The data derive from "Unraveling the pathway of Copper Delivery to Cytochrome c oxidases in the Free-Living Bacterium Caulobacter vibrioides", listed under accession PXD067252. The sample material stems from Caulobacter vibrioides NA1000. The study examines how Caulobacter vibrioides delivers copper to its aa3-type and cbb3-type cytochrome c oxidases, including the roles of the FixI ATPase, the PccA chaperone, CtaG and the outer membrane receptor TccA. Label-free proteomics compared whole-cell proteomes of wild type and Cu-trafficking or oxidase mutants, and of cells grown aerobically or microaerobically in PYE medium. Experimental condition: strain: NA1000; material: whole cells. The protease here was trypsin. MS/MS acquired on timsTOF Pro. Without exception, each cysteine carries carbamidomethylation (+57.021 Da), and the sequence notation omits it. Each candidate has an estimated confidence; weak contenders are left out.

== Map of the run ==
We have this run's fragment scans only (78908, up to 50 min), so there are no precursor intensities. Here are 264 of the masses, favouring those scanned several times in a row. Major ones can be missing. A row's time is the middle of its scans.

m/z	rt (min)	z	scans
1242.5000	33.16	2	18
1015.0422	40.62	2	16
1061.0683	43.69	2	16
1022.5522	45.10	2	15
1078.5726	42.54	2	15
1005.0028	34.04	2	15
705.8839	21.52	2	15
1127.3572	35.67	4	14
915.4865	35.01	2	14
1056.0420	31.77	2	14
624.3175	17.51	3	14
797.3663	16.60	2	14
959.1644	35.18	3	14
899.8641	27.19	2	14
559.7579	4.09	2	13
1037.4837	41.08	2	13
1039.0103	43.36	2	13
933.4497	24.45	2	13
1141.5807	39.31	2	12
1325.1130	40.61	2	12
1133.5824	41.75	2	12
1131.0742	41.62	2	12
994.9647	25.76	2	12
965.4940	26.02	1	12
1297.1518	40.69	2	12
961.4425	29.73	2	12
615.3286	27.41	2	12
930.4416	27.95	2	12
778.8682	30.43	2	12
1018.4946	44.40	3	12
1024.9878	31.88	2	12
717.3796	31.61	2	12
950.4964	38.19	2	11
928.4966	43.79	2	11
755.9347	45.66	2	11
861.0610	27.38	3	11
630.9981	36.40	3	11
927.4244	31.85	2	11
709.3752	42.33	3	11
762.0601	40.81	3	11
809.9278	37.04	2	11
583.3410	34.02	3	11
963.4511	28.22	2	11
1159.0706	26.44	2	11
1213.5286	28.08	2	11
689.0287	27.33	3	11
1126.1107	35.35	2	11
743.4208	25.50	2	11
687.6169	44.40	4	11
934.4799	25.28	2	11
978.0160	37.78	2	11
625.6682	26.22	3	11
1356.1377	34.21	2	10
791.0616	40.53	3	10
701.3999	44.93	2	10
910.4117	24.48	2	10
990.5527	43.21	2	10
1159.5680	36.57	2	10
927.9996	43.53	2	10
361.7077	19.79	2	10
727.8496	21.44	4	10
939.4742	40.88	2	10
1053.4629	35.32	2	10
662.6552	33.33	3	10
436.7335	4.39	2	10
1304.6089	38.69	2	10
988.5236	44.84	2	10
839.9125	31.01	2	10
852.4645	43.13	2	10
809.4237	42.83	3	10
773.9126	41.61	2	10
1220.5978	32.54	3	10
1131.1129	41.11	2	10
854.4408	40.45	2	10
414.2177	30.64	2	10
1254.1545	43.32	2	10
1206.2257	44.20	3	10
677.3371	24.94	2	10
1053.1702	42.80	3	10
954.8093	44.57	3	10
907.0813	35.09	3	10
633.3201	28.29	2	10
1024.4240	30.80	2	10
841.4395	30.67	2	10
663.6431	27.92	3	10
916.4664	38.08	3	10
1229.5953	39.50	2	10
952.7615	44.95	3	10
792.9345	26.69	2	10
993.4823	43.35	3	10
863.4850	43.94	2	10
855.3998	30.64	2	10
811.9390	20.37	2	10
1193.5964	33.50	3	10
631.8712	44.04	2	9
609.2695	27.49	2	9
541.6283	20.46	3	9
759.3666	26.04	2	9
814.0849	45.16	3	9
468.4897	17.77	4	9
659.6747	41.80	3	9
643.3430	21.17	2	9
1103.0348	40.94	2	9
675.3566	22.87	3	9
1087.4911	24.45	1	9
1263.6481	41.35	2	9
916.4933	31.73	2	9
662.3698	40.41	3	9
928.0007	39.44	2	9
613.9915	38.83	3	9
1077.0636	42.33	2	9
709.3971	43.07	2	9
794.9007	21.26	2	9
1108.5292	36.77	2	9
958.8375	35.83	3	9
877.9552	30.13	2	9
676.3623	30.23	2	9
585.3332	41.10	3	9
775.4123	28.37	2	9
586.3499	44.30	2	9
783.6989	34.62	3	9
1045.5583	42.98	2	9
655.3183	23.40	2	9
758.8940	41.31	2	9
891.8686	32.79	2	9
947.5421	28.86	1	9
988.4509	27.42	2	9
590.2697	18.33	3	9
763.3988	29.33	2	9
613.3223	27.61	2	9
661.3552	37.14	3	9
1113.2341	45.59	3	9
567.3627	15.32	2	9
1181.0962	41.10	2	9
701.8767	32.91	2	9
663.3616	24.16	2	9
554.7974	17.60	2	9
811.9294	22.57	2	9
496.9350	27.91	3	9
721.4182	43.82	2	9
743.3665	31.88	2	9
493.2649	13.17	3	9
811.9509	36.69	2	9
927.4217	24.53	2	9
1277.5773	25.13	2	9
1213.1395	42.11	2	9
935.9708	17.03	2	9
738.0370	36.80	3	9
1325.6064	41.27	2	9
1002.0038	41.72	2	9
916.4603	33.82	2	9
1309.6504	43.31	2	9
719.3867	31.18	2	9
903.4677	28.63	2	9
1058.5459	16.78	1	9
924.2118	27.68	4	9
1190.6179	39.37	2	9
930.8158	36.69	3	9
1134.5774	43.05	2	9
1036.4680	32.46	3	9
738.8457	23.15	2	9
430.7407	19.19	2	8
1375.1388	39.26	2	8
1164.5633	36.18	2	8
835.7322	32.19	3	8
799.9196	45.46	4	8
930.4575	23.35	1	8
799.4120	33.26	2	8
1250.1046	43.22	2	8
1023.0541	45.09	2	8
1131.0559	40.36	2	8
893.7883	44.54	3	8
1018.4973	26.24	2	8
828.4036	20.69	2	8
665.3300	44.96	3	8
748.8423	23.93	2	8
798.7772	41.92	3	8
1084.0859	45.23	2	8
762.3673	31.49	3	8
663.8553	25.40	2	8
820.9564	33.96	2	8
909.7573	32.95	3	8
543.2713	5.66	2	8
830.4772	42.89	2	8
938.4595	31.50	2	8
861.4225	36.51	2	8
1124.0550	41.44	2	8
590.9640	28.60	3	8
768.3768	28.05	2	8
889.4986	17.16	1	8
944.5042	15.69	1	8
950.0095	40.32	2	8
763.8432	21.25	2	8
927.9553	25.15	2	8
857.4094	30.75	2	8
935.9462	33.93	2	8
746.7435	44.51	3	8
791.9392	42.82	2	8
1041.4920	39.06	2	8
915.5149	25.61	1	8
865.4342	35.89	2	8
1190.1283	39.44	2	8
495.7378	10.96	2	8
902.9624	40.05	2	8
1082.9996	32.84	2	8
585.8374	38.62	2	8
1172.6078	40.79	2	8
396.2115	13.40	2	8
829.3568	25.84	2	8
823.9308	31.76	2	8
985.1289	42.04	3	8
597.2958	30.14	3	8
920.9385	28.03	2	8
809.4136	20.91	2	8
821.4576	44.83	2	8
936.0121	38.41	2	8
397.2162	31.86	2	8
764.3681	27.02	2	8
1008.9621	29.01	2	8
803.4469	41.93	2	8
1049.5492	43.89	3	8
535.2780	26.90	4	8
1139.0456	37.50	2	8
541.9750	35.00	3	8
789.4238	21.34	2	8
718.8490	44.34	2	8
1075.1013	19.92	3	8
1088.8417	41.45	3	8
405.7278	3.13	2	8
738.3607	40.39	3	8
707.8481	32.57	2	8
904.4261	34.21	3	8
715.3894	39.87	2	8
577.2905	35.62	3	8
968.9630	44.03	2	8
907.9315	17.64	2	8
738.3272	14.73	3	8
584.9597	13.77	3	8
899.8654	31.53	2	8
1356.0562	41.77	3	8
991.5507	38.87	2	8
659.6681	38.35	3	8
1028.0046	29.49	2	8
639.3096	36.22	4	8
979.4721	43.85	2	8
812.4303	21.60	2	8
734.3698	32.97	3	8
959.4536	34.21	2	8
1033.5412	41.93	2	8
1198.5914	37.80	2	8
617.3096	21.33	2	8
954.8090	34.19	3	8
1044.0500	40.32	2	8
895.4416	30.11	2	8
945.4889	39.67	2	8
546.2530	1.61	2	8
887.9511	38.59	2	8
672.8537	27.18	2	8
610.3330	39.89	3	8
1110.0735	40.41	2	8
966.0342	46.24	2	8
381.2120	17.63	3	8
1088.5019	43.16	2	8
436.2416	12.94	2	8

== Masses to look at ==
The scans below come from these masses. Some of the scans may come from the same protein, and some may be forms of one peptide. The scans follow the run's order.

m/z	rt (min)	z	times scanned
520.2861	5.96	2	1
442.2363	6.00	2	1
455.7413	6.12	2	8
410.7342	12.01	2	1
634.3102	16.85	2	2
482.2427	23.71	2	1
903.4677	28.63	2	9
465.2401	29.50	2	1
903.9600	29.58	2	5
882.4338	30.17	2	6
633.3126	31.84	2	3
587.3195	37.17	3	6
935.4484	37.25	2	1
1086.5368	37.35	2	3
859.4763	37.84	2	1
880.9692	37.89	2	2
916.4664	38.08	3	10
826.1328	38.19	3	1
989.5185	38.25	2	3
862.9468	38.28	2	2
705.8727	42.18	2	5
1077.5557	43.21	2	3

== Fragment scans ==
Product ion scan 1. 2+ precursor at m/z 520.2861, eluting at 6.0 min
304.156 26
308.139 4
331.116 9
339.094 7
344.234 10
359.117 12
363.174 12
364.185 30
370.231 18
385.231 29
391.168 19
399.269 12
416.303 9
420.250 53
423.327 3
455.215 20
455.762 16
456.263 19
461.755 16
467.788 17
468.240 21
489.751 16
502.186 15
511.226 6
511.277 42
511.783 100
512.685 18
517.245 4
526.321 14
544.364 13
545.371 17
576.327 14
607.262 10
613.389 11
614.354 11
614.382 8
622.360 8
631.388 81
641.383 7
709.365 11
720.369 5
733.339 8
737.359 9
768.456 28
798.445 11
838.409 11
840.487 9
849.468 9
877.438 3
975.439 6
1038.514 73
Call: EAAHSQLKR (confidence 99%)
Peak identities: b4-H2O 391.168; y3-NH3 399.269; y3 416.303; y7++ 420.250; y8++ 455.762; precursor-H2O++ 511.277; precursor-NH3++ 511.783; y4 544.364; b6-NH3 607.262; y5-H2O 613.389; y5-NH3 614.354; y5 631.388; a7 709.365; b7 737.359; y6 768.456

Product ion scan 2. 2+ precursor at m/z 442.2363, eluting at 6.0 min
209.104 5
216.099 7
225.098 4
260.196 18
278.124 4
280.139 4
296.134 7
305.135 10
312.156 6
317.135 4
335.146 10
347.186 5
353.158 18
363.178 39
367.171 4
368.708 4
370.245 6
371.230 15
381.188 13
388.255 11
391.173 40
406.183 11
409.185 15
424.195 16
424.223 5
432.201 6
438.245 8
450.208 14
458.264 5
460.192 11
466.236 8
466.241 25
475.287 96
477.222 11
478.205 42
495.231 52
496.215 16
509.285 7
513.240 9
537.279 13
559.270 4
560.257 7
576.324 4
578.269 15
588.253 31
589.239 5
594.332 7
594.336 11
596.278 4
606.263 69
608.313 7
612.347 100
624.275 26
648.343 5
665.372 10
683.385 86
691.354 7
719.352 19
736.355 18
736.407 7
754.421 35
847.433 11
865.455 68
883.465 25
Compared with scan 1, this peptide measures about 156.10 Da lighter. Moved by the same mass: that scan's y3 to 260.196 (y2 here), y4 to 388.255 (y3 here), y5 to 475.287 (y4 here), y6 to 612.347 (y5 here).
Call: EAAHSQLK (confidence 99%)
Peak identities: internal-AH 209.104; internal-SQ 216.099; internal-HS 225.098; y2 260.196; internal-AHS-H2O 278.124; internal-AAH 280.139; internal-AHS 296.134; internal-HSQ-H2O 335.146; internal-HSQ 353.158; internal-AAHS 367.171; y7-H2O++ 368.708; y3-H2O 370.245; y3-NH3 371.230; a4 381.188; y3 388.255; b4-H2O 391.173; b4 409.185; internal-AHSQ 424.195; y4-NH3 458.264; internal-HSQL 466.241; y4 475.287; b5-H2O 478.205; b5 496.215; y5-H2O 594.336; a6 596.278; b6-H2O 606.263; y5 612.347; b6 624.275; y6-H2O 665.372; y6 683.385; b7-H2O 719.352; y7-H2O 736.407; y7 754.421; precursor 883.465

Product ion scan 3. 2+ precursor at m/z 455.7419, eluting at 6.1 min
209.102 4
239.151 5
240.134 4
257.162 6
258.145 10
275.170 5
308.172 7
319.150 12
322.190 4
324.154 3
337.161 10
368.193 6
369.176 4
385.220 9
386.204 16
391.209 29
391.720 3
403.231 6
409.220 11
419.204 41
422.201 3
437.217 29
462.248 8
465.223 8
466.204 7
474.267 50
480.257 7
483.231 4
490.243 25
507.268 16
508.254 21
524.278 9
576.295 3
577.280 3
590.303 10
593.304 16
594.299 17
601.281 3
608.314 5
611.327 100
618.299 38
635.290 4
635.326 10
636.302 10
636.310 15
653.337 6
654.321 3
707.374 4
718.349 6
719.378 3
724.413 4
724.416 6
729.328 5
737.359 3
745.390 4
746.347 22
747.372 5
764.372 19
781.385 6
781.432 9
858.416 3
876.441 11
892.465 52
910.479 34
Call: EGIHAQQK (confidence 99%)
Peak identities: internal-HA 209.102; y2-H2O 257.162; y2-NH3 258.145; y2 275.170; internal-GIH 308.172; internal-IHA 322.190; internal-HAQ 337.161; y3-H2O 385.220; y3-NH3 386.204; y3 403.231; a4 409.220; b4-H2O 419.204; b4 437.217; internal-HAQQ 465.223; y4 474.267; a5 480.257; b5-H2O 490.243; b5 508.254; y5-NH3 594.299; a6 608.314; y5 611.327; b6-H2O 618.299; b6 636.310; y6 724.413; b7 764.372; y7 781.432; precursor 910.479

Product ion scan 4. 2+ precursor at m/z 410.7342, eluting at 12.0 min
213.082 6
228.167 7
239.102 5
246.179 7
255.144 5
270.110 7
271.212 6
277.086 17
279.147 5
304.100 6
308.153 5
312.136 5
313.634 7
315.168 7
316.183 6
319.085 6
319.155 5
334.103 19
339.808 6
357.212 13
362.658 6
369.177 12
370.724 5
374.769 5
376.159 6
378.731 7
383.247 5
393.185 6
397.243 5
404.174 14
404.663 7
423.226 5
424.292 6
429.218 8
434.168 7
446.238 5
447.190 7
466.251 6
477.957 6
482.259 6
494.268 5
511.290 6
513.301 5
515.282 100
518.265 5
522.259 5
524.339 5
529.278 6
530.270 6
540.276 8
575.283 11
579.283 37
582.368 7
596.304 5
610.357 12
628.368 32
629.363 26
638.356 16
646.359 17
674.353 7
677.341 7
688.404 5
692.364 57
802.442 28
Call: KLGM[+15.9949]EVK (confidence 99%)
Peak identities: y2 246.179; a3 271.212; internal-GM[+15.9949]E 334.103; y3-H2O 357.212; precursor-CH4SO++ 378.731; b4-NH3 429.218; b4 446.238; internal-LGM[+15.9949]E 447.190; b5-CH4SO 511.290; y5-CH4SO 515.282; y4 522.259; b5 575.283; y5 579.283; b6-CH4SO 610.357; y6-CH4SO 628.368; a6 646.359; b6 674.353; y6 692.364

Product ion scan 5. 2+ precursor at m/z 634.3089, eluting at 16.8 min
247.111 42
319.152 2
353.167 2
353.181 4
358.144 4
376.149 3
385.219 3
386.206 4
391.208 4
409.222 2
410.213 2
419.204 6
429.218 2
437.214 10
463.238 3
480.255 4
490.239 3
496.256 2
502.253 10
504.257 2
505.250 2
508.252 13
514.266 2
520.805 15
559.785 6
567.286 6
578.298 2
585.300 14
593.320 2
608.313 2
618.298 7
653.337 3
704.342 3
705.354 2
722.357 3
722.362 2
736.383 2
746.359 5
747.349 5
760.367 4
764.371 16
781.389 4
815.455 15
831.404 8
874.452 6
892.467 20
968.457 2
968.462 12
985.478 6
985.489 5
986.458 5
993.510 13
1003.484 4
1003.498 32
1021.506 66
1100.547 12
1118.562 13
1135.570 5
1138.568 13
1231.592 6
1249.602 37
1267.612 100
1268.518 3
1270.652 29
Against scan 3, this peptide measures about 357.13 Da heavier. The peaks in common include scan 3's b4, b5 and b7. Shifted by that mass: scan 3's y3 to 760.367 (y6 here), y4 to 831.404 (y7 here), y5 to 968.462 (y8 here), y7 to 1138.568 (y10 here).
Call: EGIHAQQKEPM (confidence 99%)
Peak identities: y2 247.111; y3-H2O 358.144; y3 376.149; internal-QQK 385.219; internal-QKE 386.206; a4 409.222; b4-H2O 419.204; b4 437.214; a5 480.255; b5-H2O 490.239; b9-H2O++ 502.253; b5 508.252; internal-QQKE 514.266; b10++ 559.785; b6-H2O 618.298; b7-H2O 746.359; b7-NH3 747.349; y6 760.367; b7 764.371; y7 831.404; b8-H2O 874.452; b8 892.467; y8 968.462; a9 993.510; b9-H2O 1003.498; b9 1021.506; b10-H2O 1100.547; b10 1118.562; y10 1138.568; precursor 1267.612

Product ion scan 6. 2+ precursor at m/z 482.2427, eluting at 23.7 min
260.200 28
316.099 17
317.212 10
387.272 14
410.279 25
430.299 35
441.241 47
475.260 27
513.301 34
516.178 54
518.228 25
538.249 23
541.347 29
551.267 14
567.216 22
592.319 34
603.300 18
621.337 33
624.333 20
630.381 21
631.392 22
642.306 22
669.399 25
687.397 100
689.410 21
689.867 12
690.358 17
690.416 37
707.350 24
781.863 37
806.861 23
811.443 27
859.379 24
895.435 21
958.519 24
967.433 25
Call: EM[+15.9949]GEALGLK (confidence 98%)
Peak identities: y2 260.200; b3-H2O 316.099; y4 430.299; b5-H2O 516.178; y6 630.381; y7-H2O 669.399; y7 687.397

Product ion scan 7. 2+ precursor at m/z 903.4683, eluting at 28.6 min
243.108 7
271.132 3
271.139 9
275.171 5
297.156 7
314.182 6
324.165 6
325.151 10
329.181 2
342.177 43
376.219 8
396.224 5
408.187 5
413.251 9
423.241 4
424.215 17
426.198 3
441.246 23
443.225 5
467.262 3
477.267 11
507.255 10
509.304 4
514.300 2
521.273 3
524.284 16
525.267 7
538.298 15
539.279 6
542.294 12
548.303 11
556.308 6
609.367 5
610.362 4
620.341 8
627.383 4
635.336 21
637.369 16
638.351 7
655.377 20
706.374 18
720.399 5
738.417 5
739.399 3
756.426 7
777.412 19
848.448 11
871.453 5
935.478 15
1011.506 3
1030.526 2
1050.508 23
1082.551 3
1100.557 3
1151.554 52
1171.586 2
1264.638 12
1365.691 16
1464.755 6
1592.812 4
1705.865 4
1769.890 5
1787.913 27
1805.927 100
Call: VNGAVTITDSAAASATTAGK (confidence 98%)
Peak identities: internal-NGA 243.108; b3 271.139; y3 275.171; a4 314.182; b4-H2O 324.165; b4-NH3 325.151; internal-GAVT 329.181; b4 342.177; y4 376.219; a5 413.251; b5-NH3 424.215; b5 441.246; y5 477.267; a6 514.300; b6-H2O 524.284; b6-NH3 525.267; b6 542.294; y6 548.303; a7 627.383; y7 635.336; b7-H2O 637.369; b7-NH3 638.351; b7 655.377; y8 706.374; b8-H2O 738.417; b8-NH3 739.399; b8 756.426; y9 777.412; y10 848.448; b9 871.453; y11 935.478; b11-H2O 1011.506; y12 1050.508; b12-H2O 1082.551; b12 1100.557; y13 1151.554; b13 1171.586; y14 1264.638; y15 1365.691; y16 1464.755; y18 1592.812; precursor 1805.927

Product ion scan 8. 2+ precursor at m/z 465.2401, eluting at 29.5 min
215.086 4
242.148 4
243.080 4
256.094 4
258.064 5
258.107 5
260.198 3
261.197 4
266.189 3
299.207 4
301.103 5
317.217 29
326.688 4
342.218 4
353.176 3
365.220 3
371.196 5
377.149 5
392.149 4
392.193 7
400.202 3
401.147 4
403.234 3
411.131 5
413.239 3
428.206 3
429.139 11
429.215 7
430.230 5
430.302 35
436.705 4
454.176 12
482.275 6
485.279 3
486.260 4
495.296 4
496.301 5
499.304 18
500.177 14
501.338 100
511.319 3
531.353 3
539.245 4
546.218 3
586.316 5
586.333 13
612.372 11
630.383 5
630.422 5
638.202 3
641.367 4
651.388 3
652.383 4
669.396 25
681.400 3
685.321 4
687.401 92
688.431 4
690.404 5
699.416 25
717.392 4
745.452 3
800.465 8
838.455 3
Compared with scan 6, the neutral mass is about 34.01 Da lighter. Shared peaks include scan 6's y2, y4, y6 and y7.
Call: [-18.0106]-EMGEALGLK (confidence 75%)
Peak identities: a2 215.086; internal-ALG 242.148; b2 243.080; internal-GEA 258.107; y2 260.198; y3-H2O 299.207; y3 317.217; a4 401.147; b4-H2O 411.131; b4 429.139; y4 430.302; b5 500.177; y5 501.338; y6-H2O 612.372; y6 630.383; y7-H2O 669.396; y7 687.401

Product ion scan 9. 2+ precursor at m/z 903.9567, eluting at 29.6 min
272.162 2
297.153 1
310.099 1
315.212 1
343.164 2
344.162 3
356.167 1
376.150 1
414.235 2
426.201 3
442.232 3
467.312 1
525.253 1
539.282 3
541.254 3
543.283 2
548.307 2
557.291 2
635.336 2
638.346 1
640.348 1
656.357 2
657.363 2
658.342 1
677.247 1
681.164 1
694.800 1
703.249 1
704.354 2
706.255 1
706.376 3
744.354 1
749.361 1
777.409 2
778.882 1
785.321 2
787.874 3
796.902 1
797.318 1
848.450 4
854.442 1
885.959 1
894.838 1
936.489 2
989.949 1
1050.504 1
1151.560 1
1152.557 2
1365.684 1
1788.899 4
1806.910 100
Against scan 7, the neutral mass is about 0.98 Da heavier. The peaks in common include that scan's y6, y7, y8, y9, y10, y12, y13 and y15. Shifted by that mass: scan 7's b5 to 442.232, b6 to 543.283, b7 to 656.357.
Call: VN[+0.9840]GAVTITDSAAASATTAGK (confidence 95%)
Peak identities: b4 343.164; a5 414.235; b5 442.232; b6 543.283; y6 548.307; y7 635.336; b7-H2O 638.346; b7 656.357; y8 706.376; y9 777.409; y18++ 796.902; y10 848.450; b9-H2O 854.442; y12 1050.504; y13 1151.560; y13 M+1 1152.557; y15 1365.684; precursor 1806.910

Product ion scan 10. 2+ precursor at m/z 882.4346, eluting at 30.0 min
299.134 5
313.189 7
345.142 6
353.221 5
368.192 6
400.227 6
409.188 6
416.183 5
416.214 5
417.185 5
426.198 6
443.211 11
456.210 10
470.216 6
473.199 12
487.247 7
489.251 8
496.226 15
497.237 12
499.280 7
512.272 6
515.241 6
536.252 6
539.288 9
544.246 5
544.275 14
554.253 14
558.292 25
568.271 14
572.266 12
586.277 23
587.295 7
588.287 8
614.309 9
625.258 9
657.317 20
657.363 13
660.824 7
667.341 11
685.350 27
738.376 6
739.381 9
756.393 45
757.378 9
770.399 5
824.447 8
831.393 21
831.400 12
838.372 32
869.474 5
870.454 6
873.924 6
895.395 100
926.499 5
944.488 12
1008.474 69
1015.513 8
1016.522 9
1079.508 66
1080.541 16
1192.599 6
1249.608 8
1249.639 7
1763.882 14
Call: VASGEAGLAIGGGVESM[+15.9949]SR (confidence 99%)
Peak identities: internal-AGLA 313.189; internal-ASGE 345.142; y3 409.188; b5-H2O 426.198; a6 487.247; y4 496.226; b6-H2O 497.237; b6 515.241; a7 544.275; b7-H2O 554.253; b7 572.266; y12-NH3++ 588.287; y5 625.258; y14++ 660.824; b8-H2O 667.341; b8 685.350; b9-H2O 738.376; b9 756.393; y9-CH4SO 831.393; y8 838.372; b10 869.474; precursor-NH3++ 873.924; y9 895.395; b11 926.499; y10 1008.474; y11-CH4SO 1015.513; y11-CH4SO M+1 1016.522; y11 1079.508; y12 1192.599; y13 1249.608

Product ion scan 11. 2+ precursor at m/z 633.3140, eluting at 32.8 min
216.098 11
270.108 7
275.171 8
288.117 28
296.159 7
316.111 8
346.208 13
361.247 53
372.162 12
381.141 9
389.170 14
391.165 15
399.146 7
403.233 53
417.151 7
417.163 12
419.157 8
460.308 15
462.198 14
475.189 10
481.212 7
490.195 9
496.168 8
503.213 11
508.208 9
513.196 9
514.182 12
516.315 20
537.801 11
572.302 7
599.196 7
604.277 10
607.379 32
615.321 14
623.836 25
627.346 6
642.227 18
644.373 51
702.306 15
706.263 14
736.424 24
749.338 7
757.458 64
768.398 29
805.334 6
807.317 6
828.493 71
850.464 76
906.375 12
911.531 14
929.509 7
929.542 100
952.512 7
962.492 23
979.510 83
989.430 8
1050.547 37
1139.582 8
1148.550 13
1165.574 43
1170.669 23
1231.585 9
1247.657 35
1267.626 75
Call: no confident match
Part of the spectrum fits: DGYTALQLGAGAK, charge 2, m/z 632.83; its peaks: y3 275.171; y4 346.208; y5 403.233; b5 508.208; y6 516.315; y7 644.373; y8 757.458; y9 828.493; y10 929.542

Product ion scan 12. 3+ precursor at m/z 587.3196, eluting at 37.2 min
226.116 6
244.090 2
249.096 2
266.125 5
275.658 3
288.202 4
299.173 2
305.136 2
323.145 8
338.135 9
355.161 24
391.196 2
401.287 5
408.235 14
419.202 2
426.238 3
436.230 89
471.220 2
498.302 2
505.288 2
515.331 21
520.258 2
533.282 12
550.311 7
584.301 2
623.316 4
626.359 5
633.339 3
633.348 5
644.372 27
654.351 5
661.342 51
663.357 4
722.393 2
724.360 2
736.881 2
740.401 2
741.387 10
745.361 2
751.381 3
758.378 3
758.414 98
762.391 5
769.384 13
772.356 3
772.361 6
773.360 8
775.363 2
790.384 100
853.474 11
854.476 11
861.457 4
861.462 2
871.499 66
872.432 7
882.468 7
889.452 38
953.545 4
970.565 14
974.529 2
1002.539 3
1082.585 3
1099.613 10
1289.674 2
Call: HQGLPQEVLNENLLR (confidence 99%)
Peak identities: internal-PQ 226.116; b2-NH3 249.096; b2 266.125; y2 288.202; internal-QGL 299.173; b3-H2O 305.136; b3 323.145; internal-PQE 355.161; y3 401.287; a4 408.235; b4-NH3 419.202; b4 436.230; internal-LNEN 471.220; y4-NH3 498.302; a5 505.288; y4 515.331; b5 533.282; y9++ 550.311; b11++ 623.316; y5-H2O 626.359; a6 633.348; y5 644.372; y11-NH3++ 654.351; b6 661.342; b13++ 736.881; y6-H2O 740.401; y6-NH3 741.387; y6 758.414; a7 762.391; b7-NH3 773.360; b7 790.384; y7-NH3 854.476; a8 861.457; y7 871.499; b8-NH3 872.432; b8 889.452; y8-NH3 953.545; y8 970.565; b9 1002.539; y9-NH3 1082.585; y9 1099.613

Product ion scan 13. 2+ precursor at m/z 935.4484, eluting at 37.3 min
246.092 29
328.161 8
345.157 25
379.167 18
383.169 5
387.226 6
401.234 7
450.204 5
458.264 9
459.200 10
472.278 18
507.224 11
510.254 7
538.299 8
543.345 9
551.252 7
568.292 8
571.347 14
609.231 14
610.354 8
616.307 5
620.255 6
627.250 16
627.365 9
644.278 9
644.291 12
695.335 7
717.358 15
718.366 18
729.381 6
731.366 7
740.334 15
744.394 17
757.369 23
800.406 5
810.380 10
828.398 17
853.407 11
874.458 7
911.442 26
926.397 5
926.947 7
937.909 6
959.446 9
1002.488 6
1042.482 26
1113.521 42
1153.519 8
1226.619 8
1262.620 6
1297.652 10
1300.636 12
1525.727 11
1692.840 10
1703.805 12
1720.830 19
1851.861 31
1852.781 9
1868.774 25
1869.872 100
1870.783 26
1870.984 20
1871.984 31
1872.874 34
Call: MNVNGGAIAMGHPLGATGAM (confidence 99%)
Peak identities: b2 246.092; internal-NVN 328.161; b3 345.157; y4 379.167; y5 450.204; b4 459.200; y6 507.224; b7-NH3 627.250; b7 644.278; y8 717.358; b8-NH3 740.334; b8 757.369; a9 800.406; b9-H2O 810.380; b9 828.398; y10 911.442; precursor-NH3++ 926.947; b10 959.446; y11 1042.482; y12 1113.521; b12 1153.519; y13 1226.619; y14 1297.652; y17 1525.727; a19 1692.840; b19-NH3 1703.805; b19 1720.830; precursor 1869.872

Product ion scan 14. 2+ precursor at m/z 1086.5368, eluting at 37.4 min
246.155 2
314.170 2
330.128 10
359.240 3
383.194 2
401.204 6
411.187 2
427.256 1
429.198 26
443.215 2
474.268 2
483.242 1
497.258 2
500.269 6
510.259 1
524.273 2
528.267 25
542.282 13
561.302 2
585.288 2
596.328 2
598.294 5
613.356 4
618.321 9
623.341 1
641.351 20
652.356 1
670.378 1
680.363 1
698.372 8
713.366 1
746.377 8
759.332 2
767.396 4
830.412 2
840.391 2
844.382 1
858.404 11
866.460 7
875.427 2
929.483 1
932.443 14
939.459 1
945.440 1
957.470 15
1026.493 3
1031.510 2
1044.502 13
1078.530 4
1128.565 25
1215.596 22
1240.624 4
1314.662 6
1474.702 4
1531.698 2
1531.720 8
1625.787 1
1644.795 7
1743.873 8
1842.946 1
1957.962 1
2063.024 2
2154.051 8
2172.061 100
Call: VDDVVLGCVSPVGEQGSDIAR (confidence 99%)
Peak identities: y2 246.155; internal-DVV 314.170; b3 330.128; y3 359.240; internal-PVGE 383.194; a4 401.204; b4-H2O 411.187; internal-DVVL 427.256; b4 429.198; y4 474.268; a5 500.269; b5-H2O 510.259; b5 528.267; y5 561.302; a6 613.356; y6 618.321; b6-H2O 623.341; b6 641.351; a7 670.378; b7-H2O 680.363; b7 698.372; y7 746.377; a8 830.412; b8-H2O 840.391; b8 858.404; y8 875.427; y9 932.443; b9-H2O 939.459; b9 957.470; b10-H2O 1026.493; y10 1031.510; b10 1044.502; y11 1128.565; y12 1215.596; b12 1240.624; y13 1314.662; y14 1474.702; y15 1531.720; y16 1644.795; y17 1743.873; y18 1842.946; y19 1957.962; precursor 2172.061

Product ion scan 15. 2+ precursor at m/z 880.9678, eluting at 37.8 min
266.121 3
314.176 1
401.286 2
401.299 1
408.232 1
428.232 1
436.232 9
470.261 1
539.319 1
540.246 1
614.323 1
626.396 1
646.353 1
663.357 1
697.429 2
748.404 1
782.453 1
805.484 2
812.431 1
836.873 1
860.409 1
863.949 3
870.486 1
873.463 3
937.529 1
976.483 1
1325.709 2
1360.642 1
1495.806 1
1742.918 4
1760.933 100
Call: HQGLPQEVLNEN[+0.9840]LLR (confidence 40%); else HQGLPQEVLN[+0.9840]ENLLR (confidence 15%); else HQGLPQ[+0.9840]EVLNENLLR (confidence 10%)
Peak identities, taking the likeliest candidate: b2 266.121; y3 401.286; a4 408.232; y7-NH3++ 428.232; b4 436.232; y11++ 663.357; y13++ 748.404; y14++ 812.431; y11 1325.709; b12 1360.642; y13 1495.806; precursor 1760.933

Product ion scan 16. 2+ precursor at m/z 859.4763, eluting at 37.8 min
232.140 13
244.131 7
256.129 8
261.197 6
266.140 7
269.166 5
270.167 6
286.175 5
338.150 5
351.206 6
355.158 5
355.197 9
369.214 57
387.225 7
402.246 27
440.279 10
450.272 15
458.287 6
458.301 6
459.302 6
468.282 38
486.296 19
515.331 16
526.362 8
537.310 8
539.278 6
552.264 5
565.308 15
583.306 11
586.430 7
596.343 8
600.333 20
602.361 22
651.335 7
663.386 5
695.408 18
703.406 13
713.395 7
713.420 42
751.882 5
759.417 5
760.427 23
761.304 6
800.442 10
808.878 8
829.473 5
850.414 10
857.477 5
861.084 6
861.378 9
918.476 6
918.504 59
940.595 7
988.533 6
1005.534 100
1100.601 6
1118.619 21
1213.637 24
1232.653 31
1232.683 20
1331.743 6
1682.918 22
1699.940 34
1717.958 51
Call: ALTTVNLSGTGTSLGIGR (confidence 99%)
Peak identities: y2 232.140; b3 286.175; b4-H2O 369.214; b4 387.225; y4 402.246; a5 458.301; b5-H2O 468.282; b5 486.296; y5 515.331; b6-NH3 583.306; b6 600.333; y6 602.361; b7-H2O 695.408; y7 703.406; b7 713.420; y8 760.427; b8 800.442; a9 829.473; b9 857.477; y10 918.504; y11 1005.534; y12-H2O 1100.601; y12 1118.619; y13 1232.653; y14 1331.743

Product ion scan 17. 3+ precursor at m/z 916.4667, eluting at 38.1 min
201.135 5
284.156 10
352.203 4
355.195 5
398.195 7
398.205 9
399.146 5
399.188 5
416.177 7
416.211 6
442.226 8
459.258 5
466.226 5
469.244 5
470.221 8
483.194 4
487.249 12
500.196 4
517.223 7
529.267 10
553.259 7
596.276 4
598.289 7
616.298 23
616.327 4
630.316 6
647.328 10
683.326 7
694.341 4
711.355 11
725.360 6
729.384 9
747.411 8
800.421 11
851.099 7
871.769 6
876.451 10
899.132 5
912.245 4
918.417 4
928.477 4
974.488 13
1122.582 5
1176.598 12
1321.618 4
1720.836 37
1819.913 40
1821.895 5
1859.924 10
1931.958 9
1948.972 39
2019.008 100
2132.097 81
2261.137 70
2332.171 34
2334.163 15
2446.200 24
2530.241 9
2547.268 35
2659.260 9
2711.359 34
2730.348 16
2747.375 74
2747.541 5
Call: unidentified

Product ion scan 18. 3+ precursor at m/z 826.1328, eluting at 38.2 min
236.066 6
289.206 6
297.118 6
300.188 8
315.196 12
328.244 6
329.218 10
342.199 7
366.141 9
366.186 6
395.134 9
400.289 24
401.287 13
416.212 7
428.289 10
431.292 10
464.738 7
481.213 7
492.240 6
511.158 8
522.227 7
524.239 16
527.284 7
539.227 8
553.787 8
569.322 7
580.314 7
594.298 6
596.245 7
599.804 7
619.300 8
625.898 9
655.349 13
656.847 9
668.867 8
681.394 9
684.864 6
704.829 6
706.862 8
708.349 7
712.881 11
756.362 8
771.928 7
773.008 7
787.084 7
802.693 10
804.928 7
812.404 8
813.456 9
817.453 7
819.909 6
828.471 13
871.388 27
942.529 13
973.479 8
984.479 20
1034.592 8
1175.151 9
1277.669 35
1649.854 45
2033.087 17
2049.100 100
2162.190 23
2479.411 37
Call: KSVIPVKDQLGLTLLDHDETVR (confidence 90%)
Peak identities: a4 400.289; b4 428.289; y10++ 599.804; y5 619.300; internal-PVKDQL 681.394; y12++ 684.864; y6 756.362; y7 871.388; y8 984.479; y18 2049.100; y19 2162.190

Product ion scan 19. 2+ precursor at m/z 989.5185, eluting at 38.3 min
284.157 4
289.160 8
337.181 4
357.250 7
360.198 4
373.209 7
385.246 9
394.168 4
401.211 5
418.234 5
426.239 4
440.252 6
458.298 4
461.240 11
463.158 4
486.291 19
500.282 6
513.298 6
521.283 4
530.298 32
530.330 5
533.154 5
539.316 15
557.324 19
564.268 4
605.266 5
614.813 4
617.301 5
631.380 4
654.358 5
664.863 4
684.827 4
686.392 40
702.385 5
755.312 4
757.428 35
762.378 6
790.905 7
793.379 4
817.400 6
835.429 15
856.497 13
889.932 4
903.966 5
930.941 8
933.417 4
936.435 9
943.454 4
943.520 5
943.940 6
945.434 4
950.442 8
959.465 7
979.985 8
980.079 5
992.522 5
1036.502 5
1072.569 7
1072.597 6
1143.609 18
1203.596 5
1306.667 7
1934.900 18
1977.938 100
Call: TAVLTADYAESVAGVQINR (confidence 99%)
Peak identities: y2 289.160; a4 357.250; b4 385.246; a5 458.298; b5 486.291; y4 530.298; b6-H2O 539.316; b6 557.324; y6 686.392; y7 757.428; b8-H2O 817.400; b8 835.429; y8 856.497; y9 943.520; y10 1072.569; y11 1143.609; b12-H2O 1203.596; y12 1306.667

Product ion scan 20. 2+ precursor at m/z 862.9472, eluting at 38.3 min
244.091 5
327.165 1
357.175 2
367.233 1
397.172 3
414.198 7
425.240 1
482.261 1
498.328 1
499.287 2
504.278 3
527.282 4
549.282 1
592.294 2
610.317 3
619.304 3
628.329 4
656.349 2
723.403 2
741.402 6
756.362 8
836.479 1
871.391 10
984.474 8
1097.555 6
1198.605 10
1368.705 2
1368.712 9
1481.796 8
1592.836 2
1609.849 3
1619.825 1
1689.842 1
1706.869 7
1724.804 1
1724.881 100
Relative to scan 18, the neutral mass is about 751.50 Da lighter. The peaks in common include that scan's y5, y6, y7 and y8.
Call: DQLGLTLLDHDETVR (confidence 99%)
Peak identities: b2 244.091; b3 357.175; b4-NH3 397.172; b4 414.198; a5 499.287; y4 504.278; b5 527.282; y9++ 549.282; b6-H2O 610.317; y5 619.304; b6 628.329; y11++ 656.349; b7-H2O 723.403; y6 756.362; b8-H2O 836.479; y7 871.391; y8 984.474; y9 1097.555; y10 1198.605; y12 1368.712; y13 1481.796; y14-NH3 1592.836; y14 1609.849; precursor 1724.881

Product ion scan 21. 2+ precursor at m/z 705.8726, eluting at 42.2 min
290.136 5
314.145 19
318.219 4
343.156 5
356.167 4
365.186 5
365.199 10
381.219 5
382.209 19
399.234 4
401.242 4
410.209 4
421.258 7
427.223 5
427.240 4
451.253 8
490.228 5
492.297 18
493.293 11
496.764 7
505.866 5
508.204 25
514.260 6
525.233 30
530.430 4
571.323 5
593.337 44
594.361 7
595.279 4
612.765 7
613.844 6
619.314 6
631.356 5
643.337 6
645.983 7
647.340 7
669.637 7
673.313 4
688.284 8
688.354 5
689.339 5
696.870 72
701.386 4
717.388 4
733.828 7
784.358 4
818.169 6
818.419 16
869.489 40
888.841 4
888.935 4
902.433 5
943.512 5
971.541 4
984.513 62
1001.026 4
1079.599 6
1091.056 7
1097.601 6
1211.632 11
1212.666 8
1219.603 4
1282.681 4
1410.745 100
Call: QANIDYLTAFVR (confidence 99%)
Peak identities: b3 314.145; a4 399.234; b4-NH3 410.209; y3 421.258; b4 427.223; y4 492.297; b5-NH3 525.233; y5 593.337; b6-NH3 688.284; precursor-H2O++ 696.870; b7 818.419; y7 869.489; b8-NH3 902.433; y8 984.513; y9-H2O 1079.599; y9 1097.601; y10 1211.632; b11-NH3 1219.603; y11 1282.681; precursor 1410.745

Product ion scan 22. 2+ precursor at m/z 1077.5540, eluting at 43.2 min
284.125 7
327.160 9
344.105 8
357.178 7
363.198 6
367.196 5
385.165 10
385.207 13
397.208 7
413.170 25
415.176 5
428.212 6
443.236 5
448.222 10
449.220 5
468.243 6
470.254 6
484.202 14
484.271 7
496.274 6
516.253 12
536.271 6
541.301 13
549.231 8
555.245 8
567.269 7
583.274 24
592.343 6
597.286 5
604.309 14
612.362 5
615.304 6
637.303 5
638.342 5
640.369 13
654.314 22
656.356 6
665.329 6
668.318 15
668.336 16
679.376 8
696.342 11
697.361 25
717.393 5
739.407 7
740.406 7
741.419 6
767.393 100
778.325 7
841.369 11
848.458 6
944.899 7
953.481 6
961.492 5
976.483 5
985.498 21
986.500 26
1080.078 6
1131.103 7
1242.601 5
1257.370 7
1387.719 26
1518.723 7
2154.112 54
Call: no reliable match

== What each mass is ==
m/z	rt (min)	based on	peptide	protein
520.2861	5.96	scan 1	EAAHSQLKR	Amino acid permease (A0A0H3C7N3)
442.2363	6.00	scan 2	EAAHSQLK	Amino acid permease (A0A0H3C7N3)
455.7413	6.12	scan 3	EGIHAQQK	CSN1S1 of Bos taurus, a contaminant
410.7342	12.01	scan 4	KLGM[+15.9949]EVK	3-ketoacyl-CoA thiolase (A0A0H3C565)
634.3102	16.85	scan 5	EGIHAQQKEPM	CSN1S1 of Bos taurus, a contaminant
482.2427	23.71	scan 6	EM[+15.9949]GEALGLK	3-ketoacyl-CoA thiolase (A0A0H3C565)
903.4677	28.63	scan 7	VNGAVTITDSAAASATTAGK	rsaA
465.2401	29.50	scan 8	[-18.0106]-EMGEALGLK (uncertain)	3-ketoacyl-CoA thiolase (A0A0H3C565), if the peptide is right
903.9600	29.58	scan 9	VN[+0.9840]GAVTITDSAAASATTAGK	rsaA
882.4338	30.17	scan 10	VASGEAGLAIGGGVESM[+15.9949]SR	3-ketoacyl-CoA thiolase (A0A0H3C565)
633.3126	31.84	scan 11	unknown	-
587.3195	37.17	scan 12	HQGLPQEVLNENLLR	CSN1S1 of Bos taurus, a contaminant
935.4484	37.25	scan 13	MNVNGGAIAMGHPLGATGAM	3-ketoacyl-CoA thiolase (A0A0H3C565)
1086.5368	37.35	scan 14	VDDVVLGCVSPVGEQGSDIAR	3-ketoacyl-CoA thiolase (A0A0H3C565)
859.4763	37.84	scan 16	ALTTVNLSGTGTSLGIGR	rsaA
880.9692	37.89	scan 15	HQGLPQEVLNEN[+0.9840]LLR (only a guess)	CSN1S1 of Bos taurus, a contaminant, if the peptide is right
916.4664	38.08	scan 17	unknown	-
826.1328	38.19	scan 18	KSVIPVKDQLGLTLLDHDETVR	3-ketoacyl-CoA thiolase (A0A0H3C565)
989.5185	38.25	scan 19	TAVLTADYAESVAGVQINR	3-ketoacyl-CoA thiolase (A0A0H3C565)
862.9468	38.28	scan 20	DQLGLTLLDHDETVR	3-ketoacyl-CoA thiolase (A0A0H3C565)
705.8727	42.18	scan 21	QANIDYLTAFVR	rsaA
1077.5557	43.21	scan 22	unknown	-

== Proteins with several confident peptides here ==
- Scans 1 and 2: 2 peptides of Amino acid permease (CCNA_01242, A0A0H3C7N3). These scans cover residues 18-26 of its 531 residues.
- Scans 3, 5 and 12: 3 peptides of Alpha-S1-casein (CSN1S1, P02662, Bos taurus), a common contaminant. These scans cover residues 23-37 and 140-150 of its 214 residues. Scan 15 may belong here too.
- Scans 4, 6, 10, 13, 14, 18, 19 and 20: 8 peptides of 3-ketoacyl-CoA thiolase (CCNA_00075, A0A0H3C565). These scans cover residues 50-89, 105-123, 188-209, 271-279, 311-317 and 346-365 of its 401 residues. Scan 8 may belong here too.
- Scans 7, 9, 16 and 21: 3 peptides of S-layer protein (rsaA, P35828). These scans cover residues 166-177, 475-494 and 512-529 of its 1026 residues.